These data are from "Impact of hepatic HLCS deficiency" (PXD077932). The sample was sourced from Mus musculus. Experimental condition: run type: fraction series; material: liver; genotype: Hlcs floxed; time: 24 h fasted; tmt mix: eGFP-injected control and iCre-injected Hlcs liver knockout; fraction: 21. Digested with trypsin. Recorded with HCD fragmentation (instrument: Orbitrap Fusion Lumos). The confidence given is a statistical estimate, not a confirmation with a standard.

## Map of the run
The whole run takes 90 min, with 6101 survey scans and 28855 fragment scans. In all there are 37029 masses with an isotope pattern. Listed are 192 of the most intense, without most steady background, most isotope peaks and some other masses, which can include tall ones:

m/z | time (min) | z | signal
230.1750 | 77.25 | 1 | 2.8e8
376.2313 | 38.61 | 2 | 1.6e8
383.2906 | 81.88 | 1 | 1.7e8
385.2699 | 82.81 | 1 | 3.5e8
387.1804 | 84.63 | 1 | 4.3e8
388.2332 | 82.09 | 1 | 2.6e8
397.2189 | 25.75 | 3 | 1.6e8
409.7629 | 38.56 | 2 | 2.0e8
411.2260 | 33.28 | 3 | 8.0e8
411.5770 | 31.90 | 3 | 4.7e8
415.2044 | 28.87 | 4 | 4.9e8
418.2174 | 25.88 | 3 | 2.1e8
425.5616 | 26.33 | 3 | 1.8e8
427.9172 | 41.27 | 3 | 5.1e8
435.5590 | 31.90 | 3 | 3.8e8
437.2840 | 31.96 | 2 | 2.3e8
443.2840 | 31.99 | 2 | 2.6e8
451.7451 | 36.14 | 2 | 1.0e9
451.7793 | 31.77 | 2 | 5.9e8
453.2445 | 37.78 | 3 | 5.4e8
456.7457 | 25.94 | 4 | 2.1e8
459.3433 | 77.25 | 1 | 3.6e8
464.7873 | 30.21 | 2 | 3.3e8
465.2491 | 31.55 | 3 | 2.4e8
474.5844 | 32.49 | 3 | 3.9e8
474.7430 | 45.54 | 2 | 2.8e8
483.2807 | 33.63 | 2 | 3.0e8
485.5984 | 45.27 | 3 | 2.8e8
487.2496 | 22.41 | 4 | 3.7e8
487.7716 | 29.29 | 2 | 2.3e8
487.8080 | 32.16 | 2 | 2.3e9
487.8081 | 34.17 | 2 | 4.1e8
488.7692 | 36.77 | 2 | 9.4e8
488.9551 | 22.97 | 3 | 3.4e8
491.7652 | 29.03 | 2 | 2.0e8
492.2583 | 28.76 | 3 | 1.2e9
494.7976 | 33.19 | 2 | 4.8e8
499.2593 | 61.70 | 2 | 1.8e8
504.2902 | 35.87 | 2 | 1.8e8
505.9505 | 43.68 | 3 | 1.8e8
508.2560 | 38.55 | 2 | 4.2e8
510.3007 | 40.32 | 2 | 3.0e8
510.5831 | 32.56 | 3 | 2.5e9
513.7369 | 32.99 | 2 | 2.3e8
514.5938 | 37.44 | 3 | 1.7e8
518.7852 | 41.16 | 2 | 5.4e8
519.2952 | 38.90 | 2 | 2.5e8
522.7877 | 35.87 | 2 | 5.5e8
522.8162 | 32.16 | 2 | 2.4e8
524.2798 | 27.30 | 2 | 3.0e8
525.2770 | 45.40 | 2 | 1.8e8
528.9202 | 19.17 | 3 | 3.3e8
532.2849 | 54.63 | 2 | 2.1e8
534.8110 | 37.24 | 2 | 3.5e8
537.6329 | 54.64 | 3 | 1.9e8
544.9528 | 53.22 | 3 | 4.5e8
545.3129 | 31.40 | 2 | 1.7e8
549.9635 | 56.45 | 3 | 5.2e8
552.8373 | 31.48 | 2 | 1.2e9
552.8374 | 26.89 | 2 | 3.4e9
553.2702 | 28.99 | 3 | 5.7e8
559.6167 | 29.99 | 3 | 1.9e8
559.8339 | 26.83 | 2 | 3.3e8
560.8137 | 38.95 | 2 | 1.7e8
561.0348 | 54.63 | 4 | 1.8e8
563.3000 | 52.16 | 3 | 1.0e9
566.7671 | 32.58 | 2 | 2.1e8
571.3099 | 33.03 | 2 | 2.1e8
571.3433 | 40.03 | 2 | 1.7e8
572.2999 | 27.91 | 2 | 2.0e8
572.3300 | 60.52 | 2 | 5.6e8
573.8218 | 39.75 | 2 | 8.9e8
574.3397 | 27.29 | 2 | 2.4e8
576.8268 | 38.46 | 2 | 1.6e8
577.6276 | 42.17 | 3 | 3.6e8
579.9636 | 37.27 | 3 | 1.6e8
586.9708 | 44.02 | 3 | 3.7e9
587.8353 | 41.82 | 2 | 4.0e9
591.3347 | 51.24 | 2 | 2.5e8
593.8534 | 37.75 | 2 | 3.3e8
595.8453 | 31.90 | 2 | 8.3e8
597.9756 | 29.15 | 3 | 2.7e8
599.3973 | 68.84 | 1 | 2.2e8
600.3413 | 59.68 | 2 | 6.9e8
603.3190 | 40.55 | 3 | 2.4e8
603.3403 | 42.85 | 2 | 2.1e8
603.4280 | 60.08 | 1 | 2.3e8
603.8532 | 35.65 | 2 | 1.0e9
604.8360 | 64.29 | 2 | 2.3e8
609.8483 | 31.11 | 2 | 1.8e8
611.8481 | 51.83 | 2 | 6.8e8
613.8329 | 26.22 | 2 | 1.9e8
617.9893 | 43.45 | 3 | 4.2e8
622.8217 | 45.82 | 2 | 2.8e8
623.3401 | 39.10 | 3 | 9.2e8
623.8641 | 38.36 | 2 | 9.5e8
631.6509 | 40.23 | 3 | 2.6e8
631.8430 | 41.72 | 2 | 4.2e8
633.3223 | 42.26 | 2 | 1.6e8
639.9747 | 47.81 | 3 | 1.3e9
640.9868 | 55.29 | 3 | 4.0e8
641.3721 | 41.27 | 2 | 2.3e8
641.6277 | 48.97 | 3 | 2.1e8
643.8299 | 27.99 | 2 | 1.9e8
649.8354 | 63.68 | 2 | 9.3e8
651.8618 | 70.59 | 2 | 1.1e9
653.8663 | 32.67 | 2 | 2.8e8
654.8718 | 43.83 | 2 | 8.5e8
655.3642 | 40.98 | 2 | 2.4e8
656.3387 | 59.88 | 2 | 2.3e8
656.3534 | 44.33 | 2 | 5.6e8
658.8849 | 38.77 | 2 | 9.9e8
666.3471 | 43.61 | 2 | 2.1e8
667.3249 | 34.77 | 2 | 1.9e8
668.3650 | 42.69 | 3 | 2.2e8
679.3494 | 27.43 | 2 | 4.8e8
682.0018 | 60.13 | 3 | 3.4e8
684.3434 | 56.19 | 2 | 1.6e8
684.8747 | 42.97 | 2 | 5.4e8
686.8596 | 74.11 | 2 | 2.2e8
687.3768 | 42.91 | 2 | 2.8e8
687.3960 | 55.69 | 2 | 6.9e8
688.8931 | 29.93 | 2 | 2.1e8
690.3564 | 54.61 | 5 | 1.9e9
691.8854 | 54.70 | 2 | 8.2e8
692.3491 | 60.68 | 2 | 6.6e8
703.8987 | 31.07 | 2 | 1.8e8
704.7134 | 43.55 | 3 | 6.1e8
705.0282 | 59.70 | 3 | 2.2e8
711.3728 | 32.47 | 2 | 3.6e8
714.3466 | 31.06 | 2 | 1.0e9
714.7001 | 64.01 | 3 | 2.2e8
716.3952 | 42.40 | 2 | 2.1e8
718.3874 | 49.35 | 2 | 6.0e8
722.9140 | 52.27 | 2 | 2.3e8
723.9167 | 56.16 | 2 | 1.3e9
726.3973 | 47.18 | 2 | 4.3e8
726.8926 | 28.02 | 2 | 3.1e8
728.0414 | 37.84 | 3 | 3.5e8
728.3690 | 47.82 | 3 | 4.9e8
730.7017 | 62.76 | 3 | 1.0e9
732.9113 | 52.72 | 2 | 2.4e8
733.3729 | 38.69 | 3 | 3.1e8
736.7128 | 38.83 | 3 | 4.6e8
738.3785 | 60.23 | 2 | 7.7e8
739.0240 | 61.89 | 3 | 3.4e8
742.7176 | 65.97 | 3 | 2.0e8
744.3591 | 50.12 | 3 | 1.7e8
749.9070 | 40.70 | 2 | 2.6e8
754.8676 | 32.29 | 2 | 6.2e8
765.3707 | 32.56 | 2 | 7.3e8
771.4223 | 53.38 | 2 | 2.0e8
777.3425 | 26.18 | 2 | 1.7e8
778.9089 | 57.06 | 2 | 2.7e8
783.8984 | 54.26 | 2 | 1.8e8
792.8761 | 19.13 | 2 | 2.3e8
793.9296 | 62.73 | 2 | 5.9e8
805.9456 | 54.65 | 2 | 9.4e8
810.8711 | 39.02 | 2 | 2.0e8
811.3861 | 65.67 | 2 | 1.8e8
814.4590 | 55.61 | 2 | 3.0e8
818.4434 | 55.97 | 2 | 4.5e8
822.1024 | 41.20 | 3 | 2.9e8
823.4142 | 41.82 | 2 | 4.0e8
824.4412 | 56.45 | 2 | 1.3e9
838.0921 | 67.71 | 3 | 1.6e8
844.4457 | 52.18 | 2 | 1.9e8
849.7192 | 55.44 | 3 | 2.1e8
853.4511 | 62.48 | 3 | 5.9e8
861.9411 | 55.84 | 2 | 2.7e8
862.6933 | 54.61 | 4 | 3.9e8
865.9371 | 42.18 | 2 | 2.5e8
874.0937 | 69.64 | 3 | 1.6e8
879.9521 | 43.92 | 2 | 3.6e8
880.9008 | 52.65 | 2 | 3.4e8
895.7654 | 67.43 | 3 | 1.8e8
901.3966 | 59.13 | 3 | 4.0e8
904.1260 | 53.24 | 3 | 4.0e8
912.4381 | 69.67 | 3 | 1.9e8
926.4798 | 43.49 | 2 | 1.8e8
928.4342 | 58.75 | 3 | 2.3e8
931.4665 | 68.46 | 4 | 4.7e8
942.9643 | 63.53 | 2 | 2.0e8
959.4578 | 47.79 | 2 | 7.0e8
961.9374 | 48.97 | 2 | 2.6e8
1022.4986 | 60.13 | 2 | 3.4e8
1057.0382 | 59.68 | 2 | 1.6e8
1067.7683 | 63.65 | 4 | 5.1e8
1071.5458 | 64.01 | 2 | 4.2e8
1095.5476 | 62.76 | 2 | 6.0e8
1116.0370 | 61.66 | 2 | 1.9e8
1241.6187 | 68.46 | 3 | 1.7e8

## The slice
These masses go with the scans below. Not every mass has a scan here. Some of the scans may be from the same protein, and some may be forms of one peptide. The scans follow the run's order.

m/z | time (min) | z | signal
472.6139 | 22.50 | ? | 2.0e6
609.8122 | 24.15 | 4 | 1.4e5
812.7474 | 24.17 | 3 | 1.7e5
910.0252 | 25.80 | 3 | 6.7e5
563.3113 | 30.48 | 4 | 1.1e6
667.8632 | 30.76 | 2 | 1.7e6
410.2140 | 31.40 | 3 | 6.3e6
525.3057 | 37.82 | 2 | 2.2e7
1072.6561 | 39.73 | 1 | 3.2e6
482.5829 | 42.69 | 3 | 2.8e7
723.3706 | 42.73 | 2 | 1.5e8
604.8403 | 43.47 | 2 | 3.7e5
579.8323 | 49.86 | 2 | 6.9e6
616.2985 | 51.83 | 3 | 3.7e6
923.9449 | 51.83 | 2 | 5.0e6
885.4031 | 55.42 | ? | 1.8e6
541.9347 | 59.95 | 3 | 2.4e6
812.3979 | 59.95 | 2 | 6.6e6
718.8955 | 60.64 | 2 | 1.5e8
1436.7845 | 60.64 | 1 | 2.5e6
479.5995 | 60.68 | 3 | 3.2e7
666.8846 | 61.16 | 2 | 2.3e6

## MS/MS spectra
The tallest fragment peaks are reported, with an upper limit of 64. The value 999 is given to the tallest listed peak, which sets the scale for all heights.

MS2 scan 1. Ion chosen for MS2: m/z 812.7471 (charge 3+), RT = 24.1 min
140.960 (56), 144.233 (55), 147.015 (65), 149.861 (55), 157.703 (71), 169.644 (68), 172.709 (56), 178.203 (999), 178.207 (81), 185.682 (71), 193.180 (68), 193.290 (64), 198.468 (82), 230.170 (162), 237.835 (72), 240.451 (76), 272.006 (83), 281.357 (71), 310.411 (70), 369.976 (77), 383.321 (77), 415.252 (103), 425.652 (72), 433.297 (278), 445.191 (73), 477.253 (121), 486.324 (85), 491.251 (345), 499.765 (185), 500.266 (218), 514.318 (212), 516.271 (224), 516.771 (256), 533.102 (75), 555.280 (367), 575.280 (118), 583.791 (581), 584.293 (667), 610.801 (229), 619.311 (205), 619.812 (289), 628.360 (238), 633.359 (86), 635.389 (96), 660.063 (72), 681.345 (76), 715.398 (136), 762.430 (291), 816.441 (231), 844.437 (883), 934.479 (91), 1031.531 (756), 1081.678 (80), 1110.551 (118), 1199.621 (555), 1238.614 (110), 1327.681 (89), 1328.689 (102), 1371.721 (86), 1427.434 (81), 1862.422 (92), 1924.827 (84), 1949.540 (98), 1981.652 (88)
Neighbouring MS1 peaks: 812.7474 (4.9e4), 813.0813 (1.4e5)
Proposed peptide: (tmt)-GAGVNSEHQGAPAPGDSNQGK(tmt) (99%)
From: Serum response factor-binding protein 1 (Srfbp1, Q9CZ91)
Fragment ions: intact tag = 230.170, b3 = 415.252, y2 = 433.297, a4 = 486.324, b8^2 = 491.251, b4 = 514.318, y8^2 = 516.271, y8^2 M+1 = 516.771, b9^2 = 555.280, b10-17^2 = 575.280, b10^2 = 583.791, b10^2 M+1 = 584.293, b11-17^2 = 610.801, b11^2 = 619.311, b11^2 M+1 = 619.812, b5 = 628.360, b6 = 715.398, y5 = 762.430, a7 = 816.441, b7 = 844.437, y7 = 934.479, y8 = 1031.531, y10 = 1199.621, y12 = 1327.681, y12 M+1 = 1328.689

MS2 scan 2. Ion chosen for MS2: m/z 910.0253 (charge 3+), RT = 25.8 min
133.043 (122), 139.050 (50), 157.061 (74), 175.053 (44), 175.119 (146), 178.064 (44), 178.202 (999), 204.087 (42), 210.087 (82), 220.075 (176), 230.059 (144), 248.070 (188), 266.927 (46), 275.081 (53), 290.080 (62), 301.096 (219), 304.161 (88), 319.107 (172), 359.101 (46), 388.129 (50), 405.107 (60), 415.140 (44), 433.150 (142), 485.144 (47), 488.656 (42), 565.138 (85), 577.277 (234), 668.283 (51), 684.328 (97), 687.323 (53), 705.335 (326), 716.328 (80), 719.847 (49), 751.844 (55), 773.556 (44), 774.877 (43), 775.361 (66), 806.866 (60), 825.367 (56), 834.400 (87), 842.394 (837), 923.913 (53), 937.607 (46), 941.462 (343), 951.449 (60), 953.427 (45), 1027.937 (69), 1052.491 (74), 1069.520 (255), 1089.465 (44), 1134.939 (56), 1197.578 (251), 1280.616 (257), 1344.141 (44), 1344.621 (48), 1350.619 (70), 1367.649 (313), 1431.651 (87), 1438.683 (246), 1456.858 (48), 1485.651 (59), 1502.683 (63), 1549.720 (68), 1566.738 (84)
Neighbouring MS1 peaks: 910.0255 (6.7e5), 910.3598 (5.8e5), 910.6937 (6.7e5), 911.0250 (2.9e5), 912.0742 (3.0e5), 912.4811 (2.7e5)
Proposed peptide: C(cam)SANC(cam)C(cam)EDTQASM(ox)QQVHQC(cam)IER (99%)
From: Protein FAM136A (Fam136a, Q9CR98)
Fragment ions: a1 = 133.043, y1 = 175.119, a2 = 220.075, b2-18 = 230.059, b2 = 248.070, int NC(cam) = 275.081, int C(cam)E = 290.080, b3-18 = 301.096, y2 = 304.161, b3 = 319.107, int C(cam)ED = 405.107, b4-18 = 415.140, b4 = 433.150, int C(cam)C(cam)ED = 565.138, y4 = 577.277, y11-64^2 = 684.328, y5-18 = 687.323, y5 = 705.335, y11^2 = 716.328, y12-64^2 = 719.847, y12^2 = 751.844, y13-18^2 = 806.866, y6-17 = 825.367, y6 = 842.394, y15^2 = 923.913, y7 = 941.462, y8-17 = 1052.491, y8 = 1069.520, y9 = 1197.578, y10-64 = 1280.616, y10 = 1344.621, y11-64 = 1367.649, y11 = 1431.651, y12-64 = 1438.683, y12-17 = 1485.651, y12 = 1502.683, y13-64 = 1566.738

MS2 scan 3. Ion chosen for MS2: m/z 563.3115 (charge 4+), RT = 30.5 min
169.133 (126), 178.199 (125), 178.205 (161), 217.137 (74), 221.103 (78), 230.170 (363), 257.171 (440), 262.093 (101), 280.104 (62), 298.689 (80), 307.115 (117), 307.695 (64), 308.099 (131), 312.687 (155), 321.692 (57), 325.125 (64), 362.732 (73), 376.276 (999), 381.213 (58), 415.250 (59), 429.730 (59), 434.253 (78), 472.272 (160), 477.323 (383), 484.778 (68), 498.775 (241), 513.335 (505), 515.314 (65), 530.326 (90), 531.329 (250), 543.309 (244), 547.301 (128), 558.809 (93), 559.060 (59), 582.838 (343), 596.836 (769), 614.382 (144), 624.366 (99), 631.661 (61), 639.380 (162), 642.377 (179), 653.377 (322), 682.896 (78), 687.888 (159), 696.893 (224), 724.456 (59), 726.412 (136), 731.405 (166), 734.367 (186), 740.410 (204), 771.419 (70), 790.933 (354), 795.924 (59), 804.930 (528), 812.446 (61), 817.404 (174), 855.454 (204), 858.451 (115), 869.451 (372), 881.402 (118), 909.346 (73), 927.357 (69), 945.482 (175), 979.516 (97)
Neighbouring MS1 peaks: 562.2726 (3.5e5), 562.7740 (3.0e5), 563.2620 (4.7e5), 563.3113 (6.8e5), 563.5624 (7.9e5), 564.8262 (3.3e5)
Proposed peptide: (tmt)-GQGAPAREPVISSEEHK(tmt) (99%)
From: Cilia- and flagella-associated protein 298 (Cfap298, Q8BL95)
Fragment ions: intact tag = 230.170, y2^2 = 257.171, y3-18^2 = 312.687, y3^2 = 321.692, y1 = 376.276, b2 = 415.250, y5^2 = 429.730, b7^2 = 434.253, b3 = 472.272, b8^2 = 498.775, y2 = 513.335, a4 = 515.314, b4 = 543.309, b9^2 = 547.301, p-18^4 = 558.809, p-17^4 = 559.060, b10^2 = 596.836, y3-18 = 624.366, y3 = 642.377, b11^2 = 653.377, b12-18^2 = 687.888, b12^2 = 696.893, b13-18^2 = 731.405, b13^2 = 740.410, y4 = 771.419, b14-18^2 = 795.924, b14^2 = 804.930, y5 = 858.451, b15^2 = 869.451, y6 = 945.482, b8-17 = 979.516

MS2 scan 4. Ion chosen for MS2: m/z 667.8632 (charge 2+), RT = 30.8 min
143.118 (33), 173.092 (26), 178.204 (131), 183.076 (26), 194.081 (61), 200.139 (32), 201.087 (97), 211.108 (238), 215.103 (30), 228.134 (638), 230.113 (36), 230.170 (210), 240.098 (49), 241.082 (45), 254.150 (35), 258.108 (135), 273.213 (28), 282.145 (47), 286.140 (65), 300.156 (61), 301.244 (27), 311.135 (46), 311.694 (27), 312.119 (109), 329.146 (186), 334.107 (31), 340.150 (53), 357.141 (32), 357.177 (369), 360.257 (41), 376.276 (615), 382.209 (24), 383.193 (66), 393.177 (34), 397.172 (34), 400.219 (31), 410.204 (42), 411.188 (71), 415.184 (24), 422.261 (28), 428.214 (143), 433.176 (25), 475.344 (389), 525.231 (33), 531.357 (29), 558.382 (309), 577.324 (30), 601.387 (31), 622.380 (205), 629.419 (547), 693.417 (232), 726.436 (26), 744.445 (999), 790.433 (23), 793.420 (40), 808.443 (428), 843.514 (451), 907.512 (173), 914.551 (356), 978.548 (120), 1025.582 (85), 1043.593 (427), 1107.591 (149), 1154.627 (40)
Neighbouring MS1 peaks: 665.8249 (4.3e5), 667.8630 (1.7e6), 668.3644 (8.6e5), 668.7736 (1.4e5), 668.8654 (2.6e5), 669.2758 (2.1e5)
Proposed peptide: VQEAVDAM(ox)VK(tmt) (99%)
From: Protein FAM136A (Fam136a, Q9CR98)
Fragment ions: int EA-28 = 173.092, int EA-18 = 183.076, a2 = 200.139, int EA = 201.087, b2-17 = 211.108, int VD = 215.103, b2 = 228.134, int QE-28 = 230.113, intact tag = 230.170, int QE-18 = 240.098, int QE = 258.108, int EAV-18 = 282.145, int AVD = 286.140, int EAV = 300.156, int QEA-18 = 311.135, int QEA = 329.146, int DAM(ox) = 334.107, b3-17 = 340.150, b3 = 357.177, y1 = 376.276, a4 = 400.219, b4-18 = 410.204, b4-17 = 411.188, int EAVD = 415.184, b4 = 428.214, int VDAM(ox) = 433.176, y2 = 475.344, y3-64 = 558.382, y3 = 622.380, y4-64 = 629.419, y4 = 693.417, y5-64 = 744.445, y5-18 = 790.433, y5 = 808.443, y6-64 = 843.514, y6 = 907.512, y7-64 = 914.551, y7 = 978.548, y8-64 = 1043.593, y8 = 1107.591

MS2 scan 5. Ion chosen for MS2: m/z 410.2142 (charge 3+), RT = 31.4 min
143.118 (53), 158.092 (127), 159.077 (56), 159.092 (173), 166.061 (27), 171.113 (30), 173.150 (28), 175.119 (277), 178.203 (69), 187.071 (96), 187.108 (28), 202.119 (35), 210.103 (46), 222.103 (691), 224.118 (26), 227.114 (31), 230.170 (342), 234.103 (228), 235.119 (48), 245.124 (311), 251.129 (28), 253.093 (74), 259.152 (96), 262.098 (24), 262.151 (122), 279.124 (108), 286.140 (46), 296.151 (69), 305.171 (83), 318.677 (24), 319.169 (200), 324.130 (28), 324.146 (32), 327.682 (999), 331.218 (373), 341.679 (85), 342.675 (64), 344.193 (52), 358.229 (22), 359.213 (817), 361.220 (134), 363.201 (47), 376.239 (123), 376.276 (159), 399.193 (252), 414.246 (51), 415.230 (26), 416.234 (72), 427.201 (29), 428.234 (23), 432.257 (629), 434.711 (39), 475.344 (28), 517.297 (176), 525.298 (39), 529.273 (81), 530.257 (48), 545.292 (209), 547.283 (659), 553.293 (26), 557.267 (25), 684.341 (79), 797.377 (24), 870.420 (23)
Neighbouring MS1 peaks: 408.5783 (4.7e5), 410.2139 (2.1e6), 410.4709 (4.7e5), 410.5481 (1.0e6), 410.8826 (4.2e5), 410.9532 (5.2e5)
Proposed peptide: (tmt)-EWHDAVSR (99%)
From: Aldehyde dehydrogenase, mitochondrial (Aldh2, P47738)
Fragment ions: int AV-28 = 143.118, y1-17 = 158.092, int DA-28 = 159.077, imm. W = 159.092, int AV = 171.113, y1 = 175.119, int DA = 187.071, int VS = 187.108, intact tag = 230.170, y2-17 = 245.124, int HD = 253.093, y2 = 262.151, int DAV = 286.140, int WH-28 = 296.151, int HDA = 324.130, int WH = 324.146, a1 = 331.218, b3^2 = 341.679, y6^2 = 342.675, y3-17 = 344.193, b1 = 359.213, y3 = 361.220, b4^2 = 399.193, y4-18 = 414.246, y4-17 = 415.230, y7-17^2 = 427.201, y4 = 432.257, b5^2 = 434.711, a2 = 517.297, y5-18 = 529.273, y5-17 = 530.257, b2 = 545.292, y5 = 547.283, y6 = 684.341, b4 = 797.377, y7 = 870.420

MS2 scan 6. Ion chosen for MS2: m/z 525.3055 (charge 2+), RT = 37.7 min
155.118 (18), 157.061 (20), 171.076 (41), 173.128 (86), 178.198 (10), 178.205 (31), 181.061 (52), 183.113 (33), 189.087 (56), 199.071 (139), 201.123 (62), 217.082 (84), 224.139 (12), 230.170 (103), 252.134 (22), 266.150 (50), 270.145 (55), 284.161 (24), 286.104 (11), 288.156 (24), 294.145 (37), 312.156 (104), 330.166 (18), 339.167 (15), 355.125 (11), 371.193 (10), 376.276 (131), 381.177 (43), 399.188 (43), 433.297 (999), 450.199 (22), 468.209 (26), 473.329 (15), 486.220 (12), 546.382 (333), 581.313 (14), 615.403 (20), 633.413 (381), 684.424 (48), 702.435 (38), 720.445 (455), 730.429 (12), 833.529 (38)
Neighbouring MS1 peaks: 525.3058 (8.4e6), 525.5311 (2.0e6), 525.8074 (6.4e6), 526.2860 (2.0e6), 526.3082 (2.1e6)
Proposed peptide: ESLSSIGK(tmt) (99%)
From: Protein FAM136A (Fam136a, Q9CR98)
Fragment ions: int SL-28 = 173.128, int SL-18 = 183.113, a2 = 189.087, b2-18 = 199.071, int SL = 201.123, b2 = 217.082, intact tag = 230.170, int SLS-18 = 270.145, int SLS = 288.156, b3-18 = 312.156, b3 = 330.166, y1 = 376.276, b4-18 = 399.188, y2 = 433.297, b5-18 = 486.220, y3 = 546.382, y4-18 = 615.403, y4 = 633.413, y5-18 = 702.435, y5 = 720.445, y6 = 833.529

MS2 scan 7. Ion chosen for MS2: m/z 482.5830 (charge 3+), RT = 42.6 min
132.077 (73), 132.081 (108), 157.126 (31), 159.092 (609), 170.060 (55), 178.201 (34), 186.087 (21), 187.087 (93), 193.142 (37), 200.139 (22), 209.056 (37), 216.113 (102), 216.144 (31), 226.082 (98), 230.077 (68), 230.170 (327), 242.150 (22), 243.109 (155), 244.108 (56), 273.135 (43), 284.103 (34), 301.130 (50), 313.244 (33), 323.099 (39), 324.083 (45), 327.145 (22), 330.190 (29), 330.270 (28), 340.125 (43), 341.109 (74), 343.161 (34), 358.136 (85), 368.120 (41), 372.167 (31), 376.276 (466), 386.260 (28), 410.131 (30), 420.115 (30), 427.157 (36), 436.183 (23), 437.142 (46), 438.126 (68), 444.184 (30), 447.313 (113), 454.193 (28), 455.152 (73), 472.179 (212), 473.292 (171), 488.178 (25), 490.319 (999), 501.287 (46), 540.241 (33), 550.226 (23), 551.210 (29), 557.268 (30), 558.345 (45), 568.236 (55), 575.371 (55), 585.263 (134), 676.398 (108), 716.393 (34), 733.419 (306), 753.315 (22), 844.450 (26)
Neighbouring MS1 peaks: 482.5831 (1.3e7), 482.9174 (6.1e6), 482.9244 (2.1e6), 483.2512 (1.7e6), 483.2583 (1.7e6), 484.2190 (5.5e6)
Proposed peptide: NQDNLQGWNK(tmt) (99%)
From: UMP-CMP kinase (Cmpk1, Q9DBP5)
Fragment ions: imm. W = 159.092, int QG = 186.087, int GW-28 = 216.113, b2-17 = 226.082, int DN = 230.077, intact tag = 230.170, int LQ = 242.150, b2 = 243.109, int GW = 244.108, int WN-28 = 273.135, int WN = 301.130, y3-17^2 = 330.190, b3-18 = 340.125, b3-17 = 341.109, int DNL = 343.161, b3 = 358.136, int QGW = 372.167, y1 = 376.276, a4 = 444.184, b4-17 = 455.152, b4 = 472.179, y2-17 = 473.292, y2 = 490.319, a5 = 557.268, b5-17 = 568.236, b5 = 585.263, y3 = 676.398, y4-17 = 716.393, y4 = 733.419, b7-17 = 753.315, y5-17 = 844.450

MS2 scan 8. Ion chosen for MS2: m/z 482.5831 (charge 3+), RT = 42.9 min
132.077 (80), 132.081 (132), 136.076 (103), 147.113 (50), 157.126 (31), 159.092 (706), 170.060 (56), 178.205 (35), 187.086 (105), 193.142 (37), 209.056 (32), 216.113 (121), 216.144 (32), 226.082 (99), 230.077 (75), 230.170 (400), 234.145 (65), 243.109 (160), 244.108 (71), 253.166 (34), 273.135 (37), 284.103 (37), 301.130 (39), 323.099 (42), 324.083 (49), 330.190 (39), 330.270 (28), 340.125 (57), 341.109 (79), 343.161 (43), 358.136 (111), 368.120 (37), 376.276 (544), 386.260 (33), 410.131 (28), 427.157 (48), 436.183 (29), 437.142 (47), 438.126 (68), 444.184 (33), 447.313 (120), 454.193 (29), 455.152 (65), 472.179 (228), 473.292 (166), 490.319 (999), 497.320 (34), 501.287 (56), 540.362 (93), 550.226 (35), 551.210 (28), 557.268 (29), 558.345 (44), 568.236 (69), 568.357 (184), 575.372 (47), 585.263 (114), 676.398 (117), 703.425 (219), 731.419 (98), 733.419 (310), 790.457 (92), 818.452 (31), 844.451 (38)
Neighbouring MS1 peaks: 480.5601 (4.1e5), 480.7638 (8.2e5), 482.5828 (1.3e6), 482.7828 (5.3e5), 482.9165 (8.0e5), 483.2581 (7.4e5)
The same precursor as scan 7 and at about the same time. The peaks in common include scan 7's b2, b3, b4, b5, y1, y2, y3 and y4.
Proposed peptide: NQDNLQGWNK(tmt) (99%)
From: UMP-CMP kinase (Cmpk1, Q9DBP5)
Fragment ions: imm. W = 159.092, int GW-28 = 216.113, b2-17 = 226.082, int DN = 230.077, intact tag = 230.170, b2 = 243.109, int GW = 244.108, int WN-28 = 273.135, int WN = 301.130, y3-17^2 = 330.190, b3-18 = 340.125, b3-17 = 341.109, int DNL = 343.161, b3 = 358.136, y1 = 376.276, a4 = 444.184, b4-17 = 455.152, b4 = 472.179, y2-17 = 473.292, y2 = 490.319, a5 = 557.268, b5-17 = 568.236, b5 = 585.263, y3 = 676.398, y4 = 733.419, y5-17 = 844.451

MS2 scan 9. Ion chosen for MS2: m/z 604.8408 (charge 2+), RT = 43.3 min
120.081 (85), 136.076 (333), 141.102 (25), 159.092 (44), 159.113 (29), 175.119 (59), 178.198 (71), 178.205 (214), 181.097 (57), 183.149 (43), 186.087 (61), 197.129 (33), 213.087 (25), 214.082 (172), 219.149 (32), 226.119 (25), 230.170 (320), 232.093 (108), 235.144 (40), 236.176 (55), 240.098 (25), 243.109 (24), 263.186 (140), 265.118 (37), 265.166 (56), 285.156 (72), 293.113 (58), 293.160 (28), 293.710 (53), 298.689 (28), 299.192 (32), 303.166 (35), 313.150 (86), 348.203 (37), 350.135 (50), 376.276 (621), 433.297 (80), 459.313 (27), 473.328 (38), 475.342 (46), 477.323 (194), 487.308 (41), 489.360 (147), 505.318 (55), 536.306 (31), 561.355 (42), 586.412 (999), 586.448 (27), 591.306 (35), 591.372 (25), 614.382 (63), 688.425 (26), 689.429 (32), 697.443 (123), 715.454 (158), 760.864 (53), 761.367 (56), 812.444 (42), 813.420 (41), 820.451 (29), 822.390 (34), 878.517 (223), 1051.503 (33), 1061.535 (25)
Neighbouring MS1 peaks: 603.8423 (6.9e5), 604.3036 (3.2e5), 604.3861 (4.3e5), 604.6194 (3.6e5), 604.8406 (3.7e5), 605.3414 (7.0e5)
Proposed peptide: SGSVYEPLK(tmt) (99%)
From: Phosphorylase b kinase regulatory subunit beta (Phkb, Q7TSH2)
Fragment ions: imm. Y = 136.076, b3-18 = 214.082, intact tag = 230.170, b3 = 232.093, int YE-28 = 265.118, int YE = 293.113, b4-18 = 313.150, y1 = 376.276, y2 = 489.360, y3 = 586.412, y4-18 = 697.443, y4 = 715.454, y5 = 878.517

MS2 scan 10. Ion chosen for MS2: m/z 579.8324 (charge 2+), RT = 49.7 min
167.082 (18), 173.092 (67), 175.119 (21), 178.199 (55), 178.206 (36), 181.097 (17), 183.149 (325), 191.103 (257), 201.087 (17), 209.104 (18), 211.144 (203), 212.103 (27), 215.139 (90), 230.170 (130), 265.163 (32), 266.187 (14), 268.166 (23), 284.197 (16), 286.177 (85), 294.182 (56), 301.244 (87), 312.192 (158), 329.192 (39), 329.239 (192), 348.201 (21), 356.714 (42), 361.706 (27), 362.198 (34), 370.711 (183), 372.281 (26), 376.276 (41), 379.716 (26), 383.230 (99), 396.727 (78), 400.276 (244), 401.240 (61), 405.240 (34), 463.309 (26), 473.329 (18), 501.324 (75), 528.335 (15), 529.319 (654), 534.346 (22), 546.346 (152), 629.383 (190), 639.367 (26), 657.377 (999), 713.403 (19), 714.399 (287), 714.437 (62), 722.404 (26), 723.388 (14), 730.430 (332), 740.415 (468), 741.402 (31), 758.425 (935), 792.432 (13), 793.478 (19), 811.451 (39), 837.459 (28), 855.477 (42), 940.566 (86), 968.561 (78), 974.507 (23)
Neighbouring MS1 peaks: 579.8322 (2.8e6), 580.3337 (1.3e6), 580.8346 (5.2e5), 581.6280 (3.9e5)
Proposed peptide: (tmt)-VAEQTPLTA (99%)
From: Aldehyde dehydrogenase, mitochondrial (Aldh2, P47738)
Fragment ions: y2-18 = 173.092, int PL-28 = 183.149, y2 = 191.103, int AE = 201.087, int PL = 211.144, int LT = 215.139, intact tag = 230.170, y3-18 = 286.177, int TPL-18 = 294.182, a1 = 301.244, int TPL = 312.192, b1 = 329.239, a2 = 372.281, y4-18 = 383.230, b2 = 400.276, y4 = 401.240, a3 = 501.324, b3 = 529.319, a4 = 629.383, b4-18 = 639.367, b4 = 657.377, a5 = 730.430, b5-18 = 740.415, b5-17 = 741.402, b5 = 758.425, b6 = 855.477, a7 = 940.566, b7 = 968.561

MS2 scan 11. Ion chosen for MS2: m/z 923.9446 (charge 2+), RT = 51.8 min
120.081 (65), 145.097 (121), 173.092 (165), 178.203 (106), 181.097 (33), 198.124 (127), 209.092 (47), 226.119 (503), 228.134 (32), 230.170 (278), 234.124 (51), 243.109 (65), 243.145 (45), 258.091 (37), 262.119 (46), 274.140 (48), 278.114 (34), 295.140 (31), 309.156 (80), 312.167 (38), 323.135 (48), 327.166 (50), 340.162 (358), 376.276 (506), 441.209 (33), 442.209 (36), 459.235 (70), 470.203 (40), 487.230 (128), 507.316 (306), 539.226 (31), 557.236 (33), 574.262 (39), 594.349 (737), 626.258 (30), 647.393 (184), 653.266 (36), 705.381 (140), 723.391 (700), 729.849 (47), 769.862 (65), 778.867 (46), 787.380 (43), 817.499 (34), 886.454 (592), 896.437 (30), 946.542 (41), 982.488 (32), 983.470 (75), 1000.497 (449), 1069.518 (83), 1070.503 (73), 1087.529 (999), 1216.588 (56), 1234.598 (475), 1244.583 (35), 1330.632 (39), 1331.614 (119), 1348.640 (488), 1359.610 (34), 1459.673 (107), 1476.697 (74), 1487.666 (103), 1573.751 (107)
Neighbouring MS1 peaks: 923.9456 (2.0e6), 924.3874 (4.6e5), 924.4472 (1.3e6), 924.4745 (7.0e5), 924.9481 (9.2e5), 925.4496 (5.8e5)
Proposed peptide: TATPQNFSNYESMK(tmt) (99%)
From: Acyl-coenzyme A synthetase ACSM3, mitochondrial (Acsm3, Q3UNX5)
Fragment ions: imm. F = 120.081, a2 = 145.097, b2 = 173.092, int PQ-28 = 198.124, int PQ = 226.119, intact tag = 230.170, int NF-28 = 234.124, int QN = 243.109, int NF = 262.119, b3 = 274.140, int NY = 278.114, int TPQ-18 = 309.156, int TPQ = 327.166, int PQN = 340.162, y1 = 376.276, int TPQN = 441.209, int PQNF = 487.230, y2 = 507.316, int PQNFS = 574.262, y3 = 594.349, y4-18 = 705.381, y4 = 723.391, y10-18^2 = 729.849, y11-17^2 = 778.867, y11^2 = 787.380, y5 = 886.454, y6-18 = 982.488, y6-17 = 983.470, y6 = 1000.497, y7-18 = 1069.518, y7-17 = 1070.503, y7 = 1087.529, y8-18 = 1216.588, y8 = 1234.598, y9-18 = 1330.632, y9-17 = 1331.614, y9 = 1348.640, y10-17 = 1459.673, y10 = 1476.697, y11 = 1573.751

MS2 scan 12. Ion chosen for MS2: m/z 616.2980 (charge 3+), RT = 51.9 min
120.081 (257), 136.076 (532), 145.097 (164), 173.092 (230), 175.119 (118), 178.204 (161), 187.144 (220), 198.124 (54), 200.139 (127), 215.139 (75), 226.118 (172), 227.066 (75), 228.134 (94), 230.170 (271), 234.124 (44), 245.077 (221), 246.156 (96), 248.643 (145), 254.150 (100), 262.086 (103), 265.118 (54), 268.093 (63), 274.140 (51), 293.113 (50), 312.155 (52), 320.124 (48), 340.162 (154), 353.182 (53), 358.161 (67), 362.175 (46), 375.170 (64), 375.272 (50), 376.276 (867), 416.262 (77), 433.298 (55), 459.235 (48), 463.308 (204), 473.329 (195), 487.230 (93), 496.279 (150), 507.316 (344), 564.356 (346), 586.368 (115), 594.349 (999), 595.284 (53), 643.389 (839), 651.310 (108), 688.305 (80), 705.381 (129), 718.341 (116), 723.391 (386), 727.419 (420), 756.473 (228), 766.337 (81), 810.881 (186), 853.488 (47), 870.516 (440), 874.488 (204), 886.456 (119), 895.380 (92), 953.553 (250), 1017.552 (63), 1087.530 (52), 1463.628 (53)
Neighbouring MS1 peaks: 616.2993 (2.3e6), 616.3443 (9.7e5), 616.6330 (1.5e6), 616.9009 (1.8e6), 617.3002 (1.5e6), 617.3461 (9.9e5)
The same neutral mass as scan 11, in a different charge state and at about the same time. Shared peaks include scan 11's b2, b3, y1, y2, y3, y4, y5 and y7.
Proposed peptide: TATPQNFSNYESMK(tmt) (99%)
From: Acyl-coenzyme A synthetase ACSM3, mitochondrial (Acsm3, Q3UNX5)
Fragment ions: imm. F = 120.081, imm. Y = 136.076, a2 = 145.097, b2 = 173.092, intact tag = 230.170, b3 = 274.140, int PQN = 340.162, b4-18 = 353.182, y1 = 376.276, int PQNF = 487.230, y2 = 507.316, y3 = 594.349, b6-18 = 595.284, int PQNFSN = 688.305, y4-18 = 705.381, y4 = 723.391, y5 = 886.456, y7 = 1087.530

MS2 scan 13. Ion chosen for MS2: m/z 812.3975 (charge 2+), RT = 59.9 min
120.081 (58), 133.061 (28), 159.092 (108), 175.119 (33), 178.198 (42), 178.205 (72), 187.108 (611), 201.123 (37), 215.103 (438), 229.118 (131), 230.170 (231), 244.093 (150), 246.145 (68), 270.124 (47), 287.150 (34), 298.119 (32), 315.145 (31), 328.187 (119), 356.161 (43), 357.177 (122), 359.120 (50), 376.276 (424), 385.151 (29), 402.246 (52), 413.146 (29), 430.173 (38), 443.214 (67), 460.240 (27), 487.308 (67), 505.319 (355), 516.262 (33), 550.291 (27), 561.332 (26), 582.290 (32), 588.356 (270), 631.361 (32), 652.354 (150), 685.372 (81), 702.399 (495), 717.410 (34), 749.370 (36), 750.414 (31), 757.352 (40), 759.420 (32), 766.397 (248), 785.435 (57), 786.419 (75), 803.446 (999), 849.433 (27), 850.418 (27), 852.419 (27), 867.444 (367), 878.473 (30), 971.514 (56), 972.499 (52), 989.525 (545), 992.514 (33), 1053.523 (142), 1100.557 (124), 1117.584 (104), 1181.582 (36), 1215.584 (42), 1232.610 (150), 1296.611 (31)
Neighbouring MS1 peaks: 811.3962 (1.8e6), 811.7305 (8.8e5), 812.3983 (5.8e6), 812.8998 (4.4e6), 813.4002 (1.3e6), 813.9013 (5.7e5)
Proposed peptide: DVLDQWTNM(ox)EK(tmt) (99%)
From: Acyl-coenzyme A synthetase ACSM3, mitochondrial (Acsm3, Q3UNX5)
Fragment ions: imm. W = 159.092, a2 = 187.108, int LD-28 = 201.123, b2 = 215.103, int LD = 229.118, intact tag = 230.170, int DQ = 244.093, int QW-28 = 287.150, int QW = 315.145, b3 = 328.187, int LDQ = 357.177, y1 = 376.276, int DQW = 430.173, b4 = 443.214, y2-18 = 487.308, y2 = 505.319, y7-18^2 = 582.290, y3-64 = 588.356, y3 = 652.354, y4-64 = 702.399, y4-17 = 749.370, b6 = 757.352, y4 = 766.397, y5-64 = 803.446, y5-18 = 849.433, y5-17 = 850.418, y5 = 867.444, y6-64 = 989.525, y6 = 1053.523, y7-64 = 1117.584, y7 = 1181.582, y8-64 = 1232.610, y8 = 1296.611

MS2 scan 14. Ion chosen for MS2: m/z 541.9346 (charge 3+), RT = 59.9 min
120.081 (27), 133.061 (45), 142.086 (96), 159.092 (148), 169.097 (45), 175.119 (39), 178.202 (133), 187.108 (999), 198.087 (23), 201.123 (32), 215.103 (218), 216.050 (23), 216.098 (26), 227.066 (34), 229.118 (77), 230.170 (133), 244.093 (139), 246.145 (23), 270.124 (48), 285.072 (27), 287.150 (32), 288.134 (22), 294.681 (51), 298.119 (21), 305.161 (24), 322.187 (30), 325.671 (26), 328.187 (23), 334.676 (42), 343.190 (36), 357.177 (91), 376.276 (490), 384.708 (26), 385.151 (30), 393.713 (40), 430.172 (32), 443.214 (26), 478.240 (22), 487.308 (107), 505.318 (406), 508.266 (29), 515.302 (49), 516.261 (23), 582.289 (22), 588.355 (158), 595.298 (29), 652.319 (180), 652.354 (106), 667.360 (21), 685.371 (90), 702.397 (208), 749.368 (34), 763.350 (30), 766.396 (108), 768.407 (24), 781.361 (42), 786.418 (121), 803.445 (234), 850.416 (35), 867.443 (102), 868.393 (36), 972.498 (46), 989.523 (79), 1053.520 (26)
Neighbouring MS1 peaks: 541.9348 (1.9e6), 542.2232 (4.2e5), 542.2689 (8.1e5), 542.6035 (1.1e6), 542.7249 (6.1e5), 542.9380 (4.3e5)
The same neutral mass as scan 13, at another charge and at about the same time. The peaks in common include that scan's b3, b4, y1, y2, y3, y4, y5 and y6.
Proposed peptide: DVLDQWTNM(ox)EK(tmt) (99%)
From: Acyl-coenzyme A synthetase ACSM3, mitochondrial (Acsm3, Q3UNX5)
Fragment ions: imm. W = 159.092, a2 = 187.108, int TN-18 = 198.087, int LD-28 = 201.123, b2 = 215.103, int TN = 216.098, int LD = 229.118, intact tag = 230.170, int DQ = 244.093, int WT-18 = 270.124, int WT = 288.134, b3 = 328.187, int LDQ = 357.177, y1 = 376.276, int DQW = 430.172, b4 = 443.214, y2-18 = 487.308, y2 = 505.318, y7-18^2 = 582.289, y3-64 = 588.355, y3 = 652.354, y4-64 = 702.397, y4-17 = 749.368, y4 = 766.396, y5-64 = 803.445, y5-17 = 850.416, y5 = 867.443, y6-64 = 989.523, y6 = 1053.520

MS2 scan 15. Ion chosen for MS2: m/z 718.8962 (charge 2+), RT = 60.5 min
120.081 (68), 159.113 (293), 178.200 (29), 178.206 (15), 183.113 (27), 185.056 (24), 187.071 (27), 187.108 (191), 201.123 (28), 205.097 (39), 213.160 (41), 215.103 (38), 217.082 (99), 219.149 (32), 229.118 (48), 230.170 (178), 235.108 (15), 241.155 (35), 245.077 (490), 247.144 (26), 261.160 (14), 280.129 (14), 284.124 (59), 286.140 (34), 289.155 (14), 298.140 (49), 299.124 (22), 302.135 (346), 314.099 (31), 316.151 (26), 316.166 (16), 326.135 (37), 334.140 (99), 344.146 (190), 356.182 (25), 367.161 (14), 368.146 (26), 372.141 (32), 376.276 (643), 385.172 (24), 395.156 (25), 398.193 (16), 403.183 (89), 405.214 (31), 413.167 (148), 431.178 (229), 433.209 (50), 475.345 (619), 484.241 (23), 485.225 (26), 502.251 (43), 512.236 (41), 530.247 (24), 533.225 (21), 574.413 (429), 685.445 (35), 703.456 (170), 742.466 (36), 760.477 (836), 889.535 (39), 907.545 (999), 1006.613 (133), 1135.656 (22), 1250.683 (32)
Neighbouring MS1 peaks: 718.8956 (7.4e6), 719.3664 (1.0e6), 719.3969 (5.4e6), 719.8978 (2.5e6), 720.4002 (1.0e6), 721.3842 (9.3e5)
Proposed peptide: SVDEVFGEVVK(tmt) (99%)
From: UMP-CMP kinase (Cmpk1, Q9DBP5)
Fragment ions: imm. F = 120.081, a2 = 159.113, int GE = 187.071, b2 = 187.108, int EV-28 = 201.123, int FG = 205.097, int VD = 215.103, int DE-28 = 217.082, int VF-28 = 219.149, int EV = 229.118, intact tag = 230.170, int DE = 245.077, int VF = 247.144, b3-18 = 284.124, int GEV = 286.140, b3 = 302.135, int VDE-18 = 326.135, int FGE = 334.140, int VDE = 344.146, y1 = 376.276, a4 = 403.183, b4-18 = 413.167, b4 = 431.178, int EVFG = 433.209, y2 = 475.345, a5 = 502.251, b5-18 = 512.236, b5 = 530.247, y3 = 574.413, y4-18 = 685.445, y4 = 703.456, y5-18 = 742.466, y5 = 760.477, y6-18 = 889.535, y6 = 907.545, y7 = 1006.613, y8 = 1135.656, y9 = 1250.683

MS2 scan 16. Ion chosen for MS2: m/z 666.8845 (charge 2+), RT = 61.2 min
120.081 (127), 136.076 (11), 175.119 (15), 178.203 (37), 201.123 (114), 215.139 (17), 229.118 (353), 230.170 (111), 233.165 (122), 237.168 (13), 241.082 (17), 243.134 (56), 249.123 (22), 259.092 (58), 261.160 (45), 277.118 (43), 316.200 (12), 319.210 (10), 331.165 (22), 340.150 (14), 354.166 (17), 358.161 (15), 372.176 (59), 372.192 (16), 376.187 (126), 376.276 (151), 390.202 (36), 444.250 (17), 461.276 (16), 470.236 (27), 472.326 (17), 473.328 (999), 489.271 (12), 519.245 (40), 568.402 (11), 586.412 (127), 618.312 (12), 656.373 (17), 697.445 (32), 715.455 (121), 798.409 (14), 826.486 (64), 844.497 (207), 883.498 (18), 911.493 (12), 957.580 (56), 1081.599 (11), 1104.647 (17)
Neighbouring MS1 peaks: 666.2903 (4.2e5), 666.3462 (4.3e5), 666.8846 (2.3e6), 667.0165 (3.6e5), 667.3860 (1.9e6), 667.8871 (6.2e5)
Proposed peptide: VEFIEELPK(tmt) (99%)
From: Acyl-coenzyme A synthetase ACSM3, mitochondrial (Acsm3, Q3UNX5)
Fragment ions: imm. F = 120.081, a2 = 201.123, int IE-28 = 215.139, b2 = 229.118, intact tag = 230.170, int FI-28 = 233.165, int EE-18 = 241.082, int IE = 243.134, int EF-28 = 249.123, int EE = 259.092, int FI = 261.160, int EF = 277.118, int IEE-18 = 354.166, int IEE = 372.176, int EFI-18 = 372.192, b3 = 376.187, y1 = 376.276, int EFI = 390.202, a4 = 461.276, y2 = 473.328, b4 = 489.271, int EFIE = 519.245, y3-18 = 568.402, y3 = 586.412, b5 = 618.312, y4-18 = 697.445, y4 = 715.455, y5-18 = 826.486, y5 = 844.497, y6 = 957.580, y7 = 1104.647

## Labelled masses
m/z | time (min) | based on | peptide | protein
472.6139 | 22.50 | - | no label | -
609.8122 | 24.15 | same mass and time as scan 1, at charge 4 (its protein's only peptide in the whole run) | (tmt)-GAGVNSEHQGAPAPGDSNQGK(tmt) | Srfbp1 (rests on one peptide)
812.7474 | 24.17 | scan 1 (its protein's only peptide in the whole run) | (tmt)-GAGVNSEHQGAPAPGDSNQGK(tmt) | Srfbp1 (rests on one peptide)
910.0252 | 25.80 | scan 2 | C(cam)SANC(cam)C(cam)EDTQASM(ox)QQVHQC(cam)IER | Fam136a
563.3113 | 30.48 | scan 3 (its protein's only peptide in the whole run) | (tmt)-GQGAPAREPVISSEEHK(tmt) | Cfap298 (rests on one peptide)
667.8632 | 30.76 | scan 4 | VQEAVDAM(ox)VK(tmt) | Fam136a
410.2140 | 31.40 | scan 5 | (tmt)-EWHDAVSR | Aldh2
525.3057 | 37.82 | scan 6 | ESLSSIGK(tmt) | Fam136a
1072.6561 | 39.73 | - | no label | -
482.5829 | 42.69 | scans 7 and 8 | NQDNLQGWNK(tmt) | Cmpk1
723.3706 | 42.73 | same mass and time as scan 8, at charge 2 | NQDNLQGWNK(tmt) | Cmpk1
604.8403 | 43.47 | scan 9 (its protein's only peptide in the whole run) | SGSVYEPLK(tmt) | Phkb (rests on one peptide)
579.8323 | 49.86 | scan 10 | (tmt)-VAEQTPLTA | Aldh2
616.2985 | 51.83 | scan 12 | TATPQNFSNYESMK(tmt) | Acsm3
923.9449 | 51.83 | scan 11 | TATPQNFSNYESMK(tmt) | Acsm3
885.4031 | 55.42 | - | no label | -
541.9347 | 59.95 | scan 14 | DVLDQWTNM(ox)EK(tmt) | Acsm3
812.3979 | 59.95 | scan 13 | DVLDQWTNM(ox)EK(tmt) | Acsm3
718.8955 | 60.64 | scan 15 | SVDEVFGEVVK(tmt) | Cmpk1
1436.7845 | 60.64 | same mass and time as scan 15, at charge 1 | SVDEVFGEVVK(tmt) | Cmpk1
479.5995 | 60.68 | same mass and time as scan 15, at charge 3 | SVDEVFGEVVK(tmt) | Cmpk1
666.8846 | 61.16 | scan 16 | VEFIEELPK(tmt) | Acsm3

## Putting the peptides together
- Scans 2, 4 and 6: 3 peptides of Protein FAM136A (Fam136a, Q9CR98). These scans cover residues 9-18, 35-56 and 131-138 of its 138 residues.
- Scans 5 and 10: 2 peptides of Aldehyde dehydrogenase, mitochondrial (Aldh2, P47738). These scans cover residues 46-53 and 212-220 of its 519 residues.
- Scans 7, 8 and 15: 2 peptides of UMP-CMP kinase (Cmpk1, Q9DBP5). These scans cover residues 97-106 and 180-190 of its 196 residues.
- Scans 11, 12, 13, 14 and 16: 3 peptides of Acyl-coenzyme A synthetase ACSM3, mitochondrial (Acsm3, Q3UNX5). These scans cover residues 28-41, 57-67 and 553-561 of its 580 residues.